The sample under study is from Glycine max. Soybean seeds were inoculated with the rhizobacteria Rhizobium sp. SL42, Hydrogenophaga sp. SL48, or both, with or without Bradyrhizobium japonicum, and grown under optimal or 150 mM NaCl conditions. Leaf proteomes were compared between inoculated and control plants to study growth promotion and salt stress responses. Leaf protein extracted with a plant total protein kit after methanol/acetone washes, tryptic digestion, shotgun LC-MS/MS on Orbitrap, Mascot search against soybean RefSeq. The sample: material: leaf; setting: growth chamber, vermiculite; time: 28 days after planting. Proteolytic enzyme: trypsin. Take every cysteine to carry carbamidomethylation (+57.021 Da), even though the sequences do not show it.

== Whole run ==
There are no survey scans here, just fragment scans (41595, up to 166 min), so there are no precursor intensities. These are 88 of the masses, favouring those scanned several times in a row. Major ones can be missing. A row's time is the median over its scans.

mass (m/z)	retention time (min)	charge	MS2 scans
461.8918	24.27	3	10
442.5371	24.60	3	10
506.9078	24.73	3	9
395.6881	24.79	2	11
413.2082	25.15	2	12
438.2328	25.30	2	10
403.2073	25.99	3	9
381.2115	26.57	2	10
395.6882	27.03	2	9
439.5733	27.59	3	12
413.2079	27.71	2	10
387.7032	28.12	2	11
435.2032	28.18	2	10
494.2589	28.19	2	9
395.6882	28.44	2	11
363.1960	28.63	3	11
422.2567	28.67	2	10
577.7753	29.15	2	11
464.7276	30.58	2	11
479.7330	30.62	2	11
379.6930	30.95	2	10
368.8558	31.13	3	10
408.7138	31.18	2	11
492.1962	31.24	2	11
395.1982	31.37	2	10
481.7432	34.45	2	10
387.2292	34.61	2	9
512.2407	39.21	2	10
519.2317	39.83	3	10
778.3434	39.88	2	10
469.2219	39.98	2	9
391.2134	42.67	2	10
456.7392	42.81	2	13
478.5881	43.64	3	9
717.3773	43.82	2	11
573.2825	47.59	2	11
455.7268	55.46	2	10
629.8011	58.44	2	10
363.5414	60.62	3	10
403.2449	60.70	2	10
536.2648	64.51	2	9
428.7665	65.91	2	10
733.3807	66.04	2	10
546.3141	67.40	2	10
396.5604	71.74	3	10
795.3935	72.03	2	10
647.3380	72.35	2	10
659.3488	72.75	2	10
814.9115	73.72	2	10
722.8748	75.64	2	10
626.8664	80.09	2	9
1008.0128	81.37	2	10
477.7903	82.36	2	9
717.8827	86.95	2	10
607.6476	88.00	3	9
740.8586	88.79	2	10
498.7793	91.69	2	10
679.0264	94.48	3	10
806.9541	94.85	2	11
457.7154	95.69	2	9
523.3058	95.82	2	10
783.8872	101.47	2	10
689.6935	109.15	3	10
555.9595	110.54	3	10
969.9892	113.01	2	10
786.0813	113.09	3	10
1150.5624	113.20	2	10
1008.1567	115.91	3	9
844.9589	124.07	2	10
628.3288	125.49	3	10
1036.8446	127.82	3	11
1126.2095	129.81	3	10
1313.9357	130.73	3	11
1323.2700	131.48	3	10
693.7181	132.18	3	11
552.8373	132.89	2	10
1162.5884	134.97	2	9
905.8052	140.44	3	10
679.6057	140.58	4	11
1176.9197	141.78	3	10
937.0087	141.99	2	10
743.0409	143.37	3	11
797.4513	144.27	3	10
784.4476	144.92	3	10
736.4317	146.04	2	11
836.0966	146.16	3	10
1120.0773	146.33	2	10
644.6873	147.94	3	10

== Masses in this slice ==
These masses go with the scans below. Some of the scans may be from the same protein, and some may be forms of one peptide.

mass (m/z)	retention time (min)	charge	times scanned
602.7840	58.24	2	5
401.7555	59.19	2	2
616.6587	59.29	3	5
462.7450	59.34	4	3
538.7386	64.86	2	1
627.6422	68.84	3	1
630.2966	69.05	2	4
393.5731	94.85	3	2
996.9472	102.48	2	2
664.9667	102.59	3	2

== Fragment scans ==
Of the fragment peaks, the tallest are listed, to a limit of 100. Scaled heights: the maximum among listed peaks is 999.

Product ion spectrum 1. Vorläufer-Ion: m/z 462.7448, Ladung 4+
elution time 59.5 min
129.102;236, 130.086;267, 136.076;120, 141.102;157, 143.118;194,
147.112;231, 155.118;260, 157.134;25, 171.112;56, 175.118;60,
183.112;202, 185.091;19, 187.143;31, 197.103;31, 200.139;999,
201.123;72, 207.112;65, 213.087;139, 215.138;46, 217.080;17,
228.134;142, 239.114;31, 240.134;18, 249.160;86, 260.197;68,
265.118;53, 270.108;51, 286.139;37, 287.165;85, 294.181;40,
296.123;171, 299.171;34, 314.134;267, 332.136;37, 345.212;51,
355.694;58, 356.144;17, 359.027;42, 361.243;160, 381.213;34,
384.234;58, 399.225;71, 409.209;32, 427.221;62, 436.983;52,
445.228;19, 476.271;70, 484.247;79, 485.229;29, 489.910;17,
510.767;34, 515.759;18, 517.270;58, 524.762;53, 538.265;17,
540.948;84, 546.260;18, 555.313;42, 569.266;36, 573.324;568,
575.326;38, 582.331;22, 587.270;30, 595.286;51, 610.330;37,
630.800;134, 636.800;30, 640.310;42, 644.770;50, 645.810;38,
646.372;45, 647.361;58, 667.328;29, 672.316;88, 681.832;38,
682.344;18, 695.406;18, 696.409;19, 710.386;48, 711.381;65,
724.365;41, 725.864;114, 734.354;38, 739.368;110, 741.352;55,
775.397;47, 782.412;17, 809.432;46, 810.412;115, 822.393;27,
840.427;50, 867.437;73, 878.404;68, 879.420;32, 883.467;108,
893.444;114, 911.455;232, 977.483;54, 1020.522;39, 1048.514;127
Assignment: NIAVGRPEEATHPDTLK
Posterior probability: 99%
Peaks accounted for: 147.112 y1, 260.197 y2, 361.243 y3, 476.271 y4, 573.324 y5, 287.165 y5(2+), 710.386 y6, 355.694 y6(2+), 725.864 y13(2+), 484.247 y13(3+), 775.397 y14(2+), 517.270 y14(3+), 540.948 y15(3+), 228.134 b2, 299.171 b3, 129.102 y1-H2O, 130.086 y1-NH3, 555.313 y5-H2O, 381.213 b4-NH3, 200.139 a2, 296.123 internal PDT-H2O, 314.134 internal PDT, 356.144 internal PEE, 384.234 internal AVGR, 427.221 internal PDTL

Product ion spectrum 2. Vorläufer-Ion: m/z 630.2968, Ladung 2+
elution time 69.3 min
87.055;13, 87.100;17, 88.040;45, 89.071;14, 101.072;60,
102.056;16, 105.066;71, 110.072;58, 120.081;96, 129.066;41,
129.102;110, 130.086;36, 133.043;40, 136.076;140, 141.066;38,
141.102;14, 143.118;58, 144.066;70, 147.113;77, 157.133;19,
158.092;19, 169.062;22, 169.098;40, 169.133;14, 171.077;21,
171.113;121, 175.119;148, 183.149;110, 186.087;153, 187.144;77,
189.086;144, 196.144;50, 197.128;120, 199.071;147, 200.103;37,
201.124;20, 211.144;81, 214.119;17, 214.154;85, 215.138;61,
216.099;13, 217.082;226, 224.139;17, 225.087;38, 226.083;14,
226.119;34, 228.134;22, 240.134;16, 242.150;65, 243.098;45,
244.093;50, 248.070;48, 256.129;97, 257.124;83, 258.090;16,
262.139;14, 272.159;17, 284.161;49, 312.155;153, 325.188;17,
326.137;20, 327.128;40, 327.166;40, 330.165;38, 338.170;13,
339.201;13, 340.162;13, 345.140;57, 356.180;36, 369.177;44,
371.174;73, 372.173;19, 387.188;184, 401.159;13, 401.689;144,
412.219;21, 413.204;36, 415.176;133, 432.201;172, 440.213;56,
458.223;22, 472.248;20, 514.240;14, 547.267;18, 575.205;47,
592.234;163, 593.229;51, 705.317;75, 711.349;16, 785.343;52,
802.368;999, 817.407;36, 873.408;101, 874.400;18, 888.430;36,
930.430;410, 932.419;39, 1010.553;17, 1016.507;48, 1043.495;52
Assignment: DTLGAPLCPCR
Posterior probability: 99%
Peaks accounted for: 175.119 y1, 432.201 y3, 592.234 y4, 705.317 y5, 802.368 y6, 401.689 y6(2+), 873.408 y7, 930.430 y8, 217.082 b2, 330.165 b3, 387.188 b4, 458.223 b5, 158.092 y1-NH3, 415.176 y3-NH3, 575.205 y4-NH3, 785.343 y6-NH3, 199.071 b2-H2O, 312.155 b3-H2O, 369.177 b4-H2O, 440.213 b5-H2O, 88.040 a1, 189.086 a2, 101.072 internal GA-CO, 129.066 internal GA, 141.102 internal AP-CO, 143.118 internal LG-CO, 169.098 internal AP, 171.113 internal LG, 183.149 internal PL-CO, 187.144 internal TL-CO, 197.128 internal TL-H2O, 211.144 internal PL, 215.138 internal TL, 226.119 internal GAP, 242.150 internal LGA, 258.090 internal CP, 272.159 internal TLG, 339.201 internal LGAP, 371.174 internal PLC, 133.043 C(cam) immonium

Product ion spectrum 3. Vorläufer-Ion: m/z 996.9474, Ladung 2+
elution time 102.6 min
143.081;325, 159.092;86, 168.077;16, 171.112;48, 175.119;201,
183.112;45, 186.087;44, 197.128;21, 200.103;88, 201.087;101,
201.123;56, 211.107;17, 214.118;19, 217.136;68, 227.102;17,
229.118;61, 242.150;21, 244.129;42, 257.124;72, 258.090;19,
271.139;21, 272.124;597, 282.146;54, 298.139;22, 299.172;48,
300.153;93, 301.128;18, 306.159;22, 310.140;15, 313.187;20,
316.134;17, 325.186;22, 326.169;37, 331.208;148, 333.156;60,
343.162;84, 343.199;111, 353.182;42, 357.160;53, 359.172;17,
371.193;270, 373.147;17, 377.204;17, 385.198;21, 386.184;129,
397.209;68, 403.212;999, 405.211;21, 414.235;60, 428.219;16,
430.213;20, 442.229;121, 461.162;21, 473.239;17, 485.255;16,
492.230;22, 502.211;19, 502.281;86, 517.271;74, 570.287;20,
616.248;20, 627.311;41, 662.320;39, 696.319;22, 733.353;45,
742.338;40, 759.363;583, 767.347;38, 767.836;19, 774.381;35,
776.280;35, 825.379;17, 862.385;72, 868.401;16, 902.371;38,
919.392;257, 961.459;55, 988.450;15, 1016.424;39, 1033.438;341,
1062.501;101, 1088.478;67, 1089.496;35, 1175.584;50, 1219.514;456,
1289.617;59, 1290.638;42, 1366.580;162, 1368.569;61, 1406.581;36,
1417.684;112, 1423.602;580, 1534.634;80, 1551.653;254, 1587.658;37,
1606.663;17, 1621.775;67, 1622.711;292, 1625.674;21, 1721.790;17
Assignment: AAEVAQGFWNCPCVPMR
Posterior probability: 99%
Peaks accounted for: 175.119 y1, 306.159 y2, 403.212 y3, 502.281 y4, 759.363 y6, 919.392 y7, 1033.438 y8, 1219.514 y9, 1366.580 y10, 1423.602 y11, 1551.653 y12, 1622.711 y13, 143.081 b2, 272.124 b3, 371.193 b4, 442.229 b5, 570.287 b6, 627.311 b7, 774.381 b8, 385.198 y3-H2O, 386.184 y3-NH3, 485.255 y4-NH3, 742.338 y6-NH3, 902.371 y7-NH3, 1406.581 y11-NH3, 1534.634 y12-NH3, 353.182 b4-H2O, 244.129 a3, 343.199 a4, 414.235 a5, 171.112 internal VA, 186.087 internal QG, 197.128 internal VP, 200.103 internal AQ, 201.087 internal AE, 201.123 internal EV-CO, 211.107 internal EV-H2O, 229.118 internal EV, 257.124 internal AQG, 258.090 internal CP, 282.146 internal AEV-H2O, 299.172 internal VAQ, 300.153 internal AEV, 301.128 internal WN, 333.156 internal QGF, 357.160 internal PCV, 461.162 internal WNC, 159.092 W immonium

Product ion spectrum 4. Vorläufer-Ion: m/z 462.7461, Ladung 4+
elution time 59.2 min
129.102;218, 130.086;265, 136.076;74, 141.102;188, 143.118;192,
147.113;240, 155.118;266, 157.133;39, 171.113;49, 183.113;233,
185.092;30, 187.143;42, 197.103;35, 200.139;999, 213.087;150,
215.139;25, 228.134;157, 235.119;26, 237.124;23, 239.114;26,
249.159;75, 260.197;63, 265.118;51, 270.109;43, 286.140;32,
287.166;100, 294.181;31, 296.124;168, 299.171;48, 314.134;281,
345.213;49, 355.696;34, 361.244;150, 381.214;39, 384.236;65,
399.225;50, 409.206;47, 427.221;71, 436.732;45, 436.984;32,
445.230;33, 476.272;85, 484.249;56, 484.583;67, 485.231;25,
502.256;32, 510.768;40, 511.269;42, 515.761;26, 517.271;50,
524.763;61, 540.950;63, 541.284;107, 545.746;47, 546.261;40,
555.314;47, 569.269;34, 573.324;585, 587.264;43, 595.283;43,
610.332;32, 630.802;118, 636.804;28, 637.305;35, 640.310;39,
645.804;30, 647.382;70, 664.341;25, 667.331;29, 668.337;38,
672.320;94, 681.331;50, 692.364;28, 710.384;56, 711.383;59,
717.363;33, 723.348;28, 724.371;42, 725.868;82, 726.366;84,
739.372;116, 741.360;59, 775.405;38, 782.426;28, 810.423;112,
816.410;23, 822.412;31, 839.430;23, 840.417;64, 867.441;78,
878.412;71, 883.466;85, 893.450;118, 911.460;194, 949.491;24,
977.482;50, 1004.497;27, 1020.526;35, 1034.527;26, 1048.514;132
Same precursor as scan 1 and at about the same time. The peaks in common include scan 1's y5(2+), y6, y6(2+), y13(2+), y13(3+), y14(2+), y14(3+) and y15(3+).
Assignment: NIAVGRPEEATHPDTLK
Posterior probability: 99%
Peaks accounted for: 147.113 y1, 260.197 y2, 361.244 y3, 476.272 y4, 573.324 y5, 287.166 y5(2+), 710.384 y6, 355.696 y6(2+), 725.868 y13(2+), 484.249 y13(3+), 775.405 y14(2+), 517.271 y14(3+), 540.950 y15(3+), 228.134 b2, 299.171 b3, 129.102 y1-H2O, 130.086 y1-NH3, 555.314 y5-H2O, 381.214 b4-NH3, 200.139 a2, 296.124 internal PDT-H2O, 314.134 internal PDT, 384.236 internal AVGR, 427.221 internal PDTL, 484.583 y13(3+)+i, 541.284 y15(3+)+i, 726.366 y13(2+)+i

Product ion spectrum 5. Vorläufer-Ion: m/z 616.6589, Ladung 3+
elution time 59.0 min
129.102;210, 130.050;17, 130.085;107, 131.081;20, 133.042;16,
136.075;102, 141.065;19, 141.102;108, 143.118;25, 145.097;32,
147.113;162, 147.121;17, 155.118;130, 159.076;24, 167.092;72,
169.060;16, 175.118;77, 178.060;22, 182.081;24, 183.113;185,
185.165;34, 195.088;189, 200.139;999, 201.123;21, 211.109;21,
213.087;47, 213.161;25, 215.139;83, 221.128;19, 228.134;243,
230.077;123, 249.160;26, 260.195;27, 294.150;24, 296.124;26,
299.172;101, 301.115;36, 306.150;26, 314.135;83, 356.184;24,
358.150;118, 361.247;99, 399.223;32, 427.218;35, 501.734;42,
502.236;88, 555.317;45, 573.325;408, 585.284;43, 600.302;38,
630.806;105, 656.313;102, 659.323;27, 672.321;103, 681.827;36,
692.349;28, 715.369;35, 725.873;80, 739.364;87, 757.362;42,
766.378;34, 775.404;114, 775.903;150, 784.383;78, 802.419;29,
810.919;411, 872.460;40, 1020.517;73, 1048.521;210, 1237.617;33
The same neutral mass as scan 4, in a different charge state and at about the same time. Shared peaks include scan 4's b2, b3, y1, y2, y3, y5, y13(2+) and y14(2+).
Assignment: NIAVGRPEEATHPDTLK
Posterior probability: 99%
Peaks accounted for: 147.113 y1, 260.195 y2, 361.247 y3, 573.325 y5, 1237.617 y11, 725.873 y13(2+), 775.404 y14(2+), 810.919 y15(2+), 228.134 b2, 299.172 b3, 129.102 y1-H2O, 130.085 y1-NH3, 555.317 y5-H2O, 802.419 y15-NH3(2+), 211.109 b2-NH3, 1020.517 b10-NH3, 200.139 a2, 213.087 internal PD, 215.139 internal TL, 296.124 internal PDT-H2O, 314.135 internal PDT, 427.218 internal PDTL, 775.903 y14(2+)+i

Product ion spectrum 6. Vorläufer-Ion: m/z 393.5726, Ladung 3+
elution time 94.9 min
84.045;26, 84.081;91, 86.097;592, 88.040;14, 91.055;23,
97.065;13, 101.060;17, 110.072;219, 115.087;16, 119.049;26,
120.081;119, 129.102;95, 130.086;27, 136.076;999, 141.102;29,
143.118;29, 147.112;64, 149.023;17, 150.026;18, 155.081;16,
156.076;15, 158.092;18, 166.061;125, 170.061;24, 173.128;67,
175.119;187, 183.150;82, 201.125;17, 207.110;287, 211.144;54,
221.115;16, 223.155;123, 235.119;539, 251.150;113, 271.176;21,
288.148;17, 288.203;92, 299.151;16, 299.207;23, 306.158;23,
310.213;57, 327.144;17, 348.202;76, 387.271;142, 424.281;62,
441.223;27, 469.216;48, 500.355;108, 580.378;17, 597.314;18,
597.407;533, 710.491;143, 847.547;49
Assignment: YAPHLPLVLR
Posterior probability: 50%
Other possibilities: YAPHLPIVLR, 50%
Leucine and isoleucine cannot be told apart here.
Peaks accounted for (top candidate): 175.119 y1, 288.203 y2, 387.271 y3, 500.355 y4, 597.407 y5, 299.207 y5(2+), 710.491 y6, 847.547 y7, 424.281 y7(2+), 469.216 b4, 158.092 y1-NH3, 271.176 y2-NH3, 580.378 y5-NH3, 207.110 a2, 441.223 a4, 183.150 internal LP-CO, 211.144 internal LP, 223.155 internal HL-CO, 235.119 internal PH, 251.150 internal HL, 306.158 internal APH, 310.213 internal PLV, 348.202 internal PHL, 86.097 L/I immonium, 110.072 H immonium, 136.076 Y immonium

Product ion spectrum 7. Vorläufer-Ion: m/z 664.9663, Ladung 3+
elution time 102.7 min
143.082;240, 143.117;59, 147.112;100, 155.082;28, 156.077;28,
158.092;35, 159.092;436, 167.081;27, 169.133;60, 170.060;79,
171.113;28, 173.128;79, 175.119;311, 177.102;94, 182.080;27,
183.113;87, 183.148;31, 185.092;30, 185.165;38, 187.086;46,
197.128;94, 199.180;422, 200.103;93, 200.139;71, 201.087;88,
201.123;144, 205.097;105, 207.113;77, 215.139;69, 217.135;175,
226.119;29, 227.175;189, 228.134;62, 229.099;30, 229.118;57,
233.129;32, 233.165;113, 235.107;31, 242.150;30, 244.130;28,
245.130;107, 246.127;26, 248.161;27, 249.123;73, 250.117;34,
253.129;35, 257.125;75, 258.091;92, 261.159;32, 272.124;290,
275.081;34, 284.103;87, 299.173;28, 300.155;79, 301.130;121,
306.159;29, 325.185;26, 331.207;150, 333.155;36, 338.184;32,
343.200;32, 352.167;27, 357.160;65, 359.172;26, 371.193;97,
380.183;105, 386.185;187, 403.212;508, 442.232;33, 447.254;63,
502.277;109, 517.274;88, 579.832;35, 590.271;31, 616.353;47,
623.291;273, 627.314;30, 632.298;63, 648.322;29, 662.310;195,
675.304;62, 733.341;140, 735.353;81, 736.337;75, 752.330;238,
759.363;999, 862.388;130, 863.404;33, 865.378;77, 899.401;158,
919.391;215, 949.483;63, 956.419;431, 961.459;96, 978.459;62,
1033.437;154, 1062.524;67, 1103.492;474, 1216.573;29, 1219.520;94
Same neutral mass as scan 3, in a different charge state and at about the same time. Shared peaks include that scan's y1, y2, y3, y4, y6, y7, y8 and y9.
Assignment: AAEVAQGFWNCPCVPMR
Posterior probability: 99%
Peaks accounted for: 175.119 y1, 306.159 y2, 403.212 y3, 502.277 y4, 662.310 y5, 759.363 y6, 380.183 y6(2+), 919.391 y7, 1033.437 y8, 1219.520 y9, 143.082 b2, 272.124 b3, 371.193 b4, 442.232 b5, 627.314 b7, 158.092 y1-NH3, 386.185 y3-NH3, 244.130 a3, 343.200 a4, 257.125 internal AQG, 299.173 internal VAQ, 300.155 internal AEV, 333.155 internal QGF, 357.160 internal PCV, 159.092 W immonium
Probably mixed in: LLFGFEGNNYR (2+, m/z 665.33): 227.175 b2, 338.184 y2, 623.291 y5, 752.330 y6, 899.401 y7, 956.419 y8, 1103.492 y9, 1216.573 y10

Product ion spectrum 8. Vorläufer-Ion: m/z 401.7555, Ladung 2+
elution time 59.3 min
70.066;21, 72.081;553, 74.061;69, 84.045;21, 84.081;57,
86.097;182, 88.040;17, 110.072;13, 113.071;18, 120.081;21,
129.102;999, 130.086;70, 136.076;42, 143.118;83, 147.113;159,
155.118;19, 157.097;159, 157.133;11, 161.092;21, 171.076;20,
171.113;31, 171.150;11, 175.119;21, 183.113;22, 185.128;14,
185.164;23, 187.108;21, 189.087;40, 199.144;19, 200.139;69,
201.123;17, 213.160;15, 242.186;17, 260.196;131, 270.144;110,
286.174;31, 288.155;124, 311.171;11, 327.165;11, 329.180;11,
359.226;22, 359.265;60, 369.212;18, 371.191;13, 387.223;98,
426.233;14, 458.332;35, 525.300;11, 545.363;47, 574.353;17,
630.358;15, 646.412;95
Assignment: GVTSVVIK
Posterior probability: 99%
Peaks accounted for: 147.113 y1, 260.196 y2, 359.265 y3, 458.332 y4, 545.363 y5, 646.412 y6, 157.097 b2, 130.086 y1-NH3, 242.186 y2-H2O, 327.165 b4-H2O, 426.233 b5-H2O, 525.300 b6-H2O, 129.102 a2, 161.092 internal TS-CO, 171.076 internal TS-H2O, 171.150 internal VV-CO, 183.113 internal VT-H2O, 185.164 internal VI-CO, 187.108 internal SV, 189.087 internal TS, 199.144 internal VV, 201.123 internal VT, 213.160 internal VI, 270.144 internal VTS-H2O, 286.174 internal SVV, 288.155 internal VTS, 387.223 internal VTSV, 72.081 V immonium, 74.061 T immonium, 84.081 K-NH3 immonium, 86.097 L/I immonium

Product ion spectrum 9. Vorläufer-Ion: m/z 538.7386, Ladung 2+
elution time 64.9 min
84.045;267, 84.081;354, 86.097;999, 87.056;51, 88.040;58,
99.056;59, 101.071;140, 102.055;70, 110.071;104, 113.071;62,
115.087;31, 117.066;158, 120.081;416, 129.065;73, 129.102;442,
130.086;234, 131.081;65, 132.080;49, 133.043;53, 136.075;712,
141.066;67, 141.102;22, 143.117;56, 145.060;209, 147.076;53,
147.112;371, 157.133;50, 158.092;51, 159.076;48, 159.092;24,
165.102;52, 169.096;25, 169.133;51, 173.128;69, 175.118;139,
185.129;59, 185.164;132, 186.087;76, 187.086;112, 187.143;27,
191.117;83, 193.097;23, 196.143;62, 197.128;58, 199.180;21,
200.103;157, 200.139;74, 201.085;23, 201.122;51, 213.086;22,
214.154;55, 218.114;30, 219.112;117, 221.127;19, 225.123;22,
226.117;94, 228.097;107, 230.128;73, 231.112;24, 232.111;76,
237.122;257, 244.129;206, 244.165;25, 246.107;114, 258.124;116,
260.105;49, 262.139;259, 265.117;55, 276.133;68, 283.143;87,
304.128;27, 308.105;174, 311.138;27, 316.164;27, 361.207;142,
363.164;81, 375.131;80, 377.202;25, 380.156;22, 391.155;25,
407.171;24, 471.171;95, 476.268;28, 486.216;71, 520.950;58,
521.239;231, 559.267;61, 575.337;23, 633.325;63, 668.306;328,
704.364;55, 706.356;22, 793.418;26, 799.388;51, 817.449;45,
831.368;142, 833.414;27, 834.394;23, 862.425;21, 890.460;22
Assignment: SGTYFCVDK
Posterior probability: 99%
Peaks accounted for: 147.112 y1, 262.139 y2, 361.207 y3, 521.239 y4, 668.306 y5, 831.368 y6, 145.060 b2, 246.107 b3, 129.102 y1-H2O, 130.086 y1-NH3, 244.129 y2-H2O, 486.216 y8-H2O(2+), 228.097 b3-H2O, 117.066 a2, 218.114 a3, 375.131 internal CVD, 407.171 internal FCV, 471.171 internal YFC, 84.081 K-NH3 immonium, 88.040 D immonium, 120.081 F immonium, 133.043 C(cam) immonium, 136.075 Y immonium

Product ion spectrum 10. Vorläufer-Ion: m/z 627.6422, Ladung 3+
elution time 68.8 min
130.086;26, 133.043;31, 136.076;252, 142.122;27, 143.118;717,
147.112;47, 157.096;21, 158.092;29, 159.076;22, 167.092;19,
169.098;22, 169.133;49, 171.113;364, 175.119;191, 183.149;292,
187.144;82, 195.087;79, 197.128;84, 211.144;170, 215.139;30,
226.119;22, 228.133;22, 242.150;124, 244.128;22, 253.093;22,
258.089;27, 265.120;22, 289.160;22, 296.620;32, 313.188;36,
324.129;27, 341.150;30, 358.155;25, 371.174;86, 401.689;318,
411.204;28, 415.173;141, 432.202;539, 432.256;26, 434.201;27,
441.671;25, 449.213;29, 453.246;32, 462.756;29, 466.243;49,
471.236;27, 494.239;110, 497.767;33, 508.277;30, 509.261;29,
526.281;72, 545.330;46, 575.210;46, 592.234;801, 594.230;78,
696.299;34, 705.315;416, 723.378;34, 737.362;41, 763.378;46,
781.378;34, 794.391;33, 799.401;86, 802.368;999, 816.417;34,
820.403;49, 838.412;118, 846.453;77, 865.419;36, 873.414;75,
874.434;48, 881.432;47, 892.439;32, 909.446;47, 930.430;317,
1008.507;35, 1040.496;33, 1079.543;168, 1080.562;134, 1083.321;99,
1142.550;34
Relative to scan 2, this peptide measures about 621.33 Da heavier. Shared peaks include scan 2's y1, y3, y4, y5, y6, y6(2+), y7 and y8. Moved by the same mass: scan 2's b2 to 838.412 (b8 here), b4 to 1008.507 (b10 here), b5 to 1079.543 (b11 here).
Assignment: GLADHKDTLGAPLCPCR
Posterior probability: 99%
Peaks accounted for: 175.119 y1, 432.202 y3, 592.234 y4, 296.620 y4(2+), 705.315 y5, 802.368 y6, 401.689 y6(2+), 873.414 y7, 930.430 y8, 820.403 y14(2+), 171.113 b2, 242.150 b3, 494.239 b5, 737.362 b7, 838.412 b8, 1008.507 b10, 1079.543 b11, 158.092 y1-NH3, 415.173 y3-NH3, 575.210 y4-NH3, 143.118 a2, 466.243 a5, 169.098 internal AP, 183.149 internal PL-CO, 187.144 internal TL-CO, 197.128 internal TL-H2O, 211.144 internal PL, 215.139 internal TL, 226.119 internal GAP, 244.128 internal KD, 253.093 internal DH, 258.089 internal CP, 324.129 internal ADH, 371.174 internal PLC, 133.043 C(cam) immonium

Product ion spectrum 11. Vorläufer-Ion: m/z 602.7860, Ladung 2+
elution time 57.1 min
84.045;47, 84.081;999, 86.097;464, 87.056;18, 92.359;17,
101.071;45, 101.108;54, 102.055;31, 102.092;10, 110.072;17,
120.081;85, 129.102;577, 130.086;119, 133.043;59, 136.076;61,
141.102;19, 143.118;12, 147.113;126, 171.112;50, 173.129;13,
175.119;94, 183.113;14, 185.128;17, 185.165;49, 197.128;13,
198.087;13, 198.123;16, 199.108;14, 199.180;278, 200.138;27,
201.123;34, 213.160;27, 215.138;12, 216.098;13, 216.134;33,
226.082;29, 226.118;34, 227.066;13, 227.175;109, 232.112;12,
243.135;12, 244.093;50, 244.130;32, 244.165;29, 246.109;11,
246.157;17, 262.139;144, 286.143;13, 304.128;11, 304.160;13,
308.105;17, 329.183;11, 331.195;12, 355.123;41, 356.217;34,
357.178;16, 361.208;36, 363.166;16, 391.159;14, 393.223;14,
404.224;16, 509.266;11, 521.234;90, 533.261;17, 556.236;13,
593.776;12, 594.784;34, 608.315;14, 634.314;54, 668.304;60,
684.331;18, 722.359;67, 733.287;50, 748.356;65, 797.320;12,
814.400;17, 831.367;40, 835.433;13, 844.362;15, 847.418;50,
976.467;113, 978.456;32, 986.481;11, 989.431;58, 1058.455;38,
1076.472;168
Relative to scan 9, the neutral mass is about 128.09 Da heavier. The peaks in common include scan 9's y1, y2, y3, y4, y5 and y6.
Assignment: KSGTYFCVDK
Posterior probability: 99%
Peaks accounted for: 147.113 y1, 262.139 y2, 361.208 y3, 521.234 y4, 668.304 y5, 831.367 y6, 989.431 y8, 1076.472 y9, 216.134 b2, 684.331 b6, 844.362 b7, 1058.455 b9, 129.102 y1-H2O, 130.086 y1-NH3, 244.130 y2-H2O, 198.123 b2-H2O, 199.108 b2-NH3, 357.178 b4-NH3, 101.108 a1, 593.776 precursor-H2O(2+), 246.109 internal SGT, 84.081 K-NH3 immonium, 120.081 F immonium, 133.043 C(cam) immonium, 136.076 Y immonium
Probably mixed in: LIEVNTETQR (2+, m/z 601.82): 175.119 y1, 227.175 b2, 356.217 b3, 404.224 y3, 533.261 y4, 634.314 y5, 748.356 y6, 847.418 y7, 976.467 y8

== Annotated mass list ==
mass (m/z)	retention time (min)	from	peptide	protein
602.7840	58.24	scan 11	KSGTYFCVDK	FTRC
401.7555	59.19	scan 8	GVTSVVIK	FTRC
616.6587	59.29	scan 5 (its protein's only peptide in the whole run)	NIAVGRPEEATHPDTLK	Tonoplast intrinsic protein (A0A0R4J629) (rests on one peptide)
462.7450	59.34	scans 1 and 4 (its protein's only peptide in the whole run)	NIAVGRPEEATHPDTLK	Tonoplast intrinsic protein (A0A0R4J629) (rests on one peptide)
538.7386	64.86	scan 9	SGTYFCVDK	FTRC
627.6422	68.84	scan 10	GLADHKDTLGAPLCPCR	FTRC
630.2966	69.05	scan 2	DTLGAPLCPCR	FTRC
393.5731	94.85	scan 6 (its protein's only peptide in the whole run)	YAPHLPLVLR (I or L uncertain)	ABC-type xenobiotic transporter (I1M6I4) (rests on one peptide)
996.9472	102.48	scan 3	AAEVAQGFWNCPCVPMR	FTRC
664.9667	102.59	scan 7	AAEVAQGFWNCPCVPMR	FTRC

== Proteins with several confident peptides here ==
- Scans 2, 3, 7, 8, 9, 10 and 11: 6 peptides of Ferredoxin-thioredoxin reductase catalytic chain, chloroplastic (FTRC, O49856). These scans cover residues 52-86 and 92-108 of its 144 residues.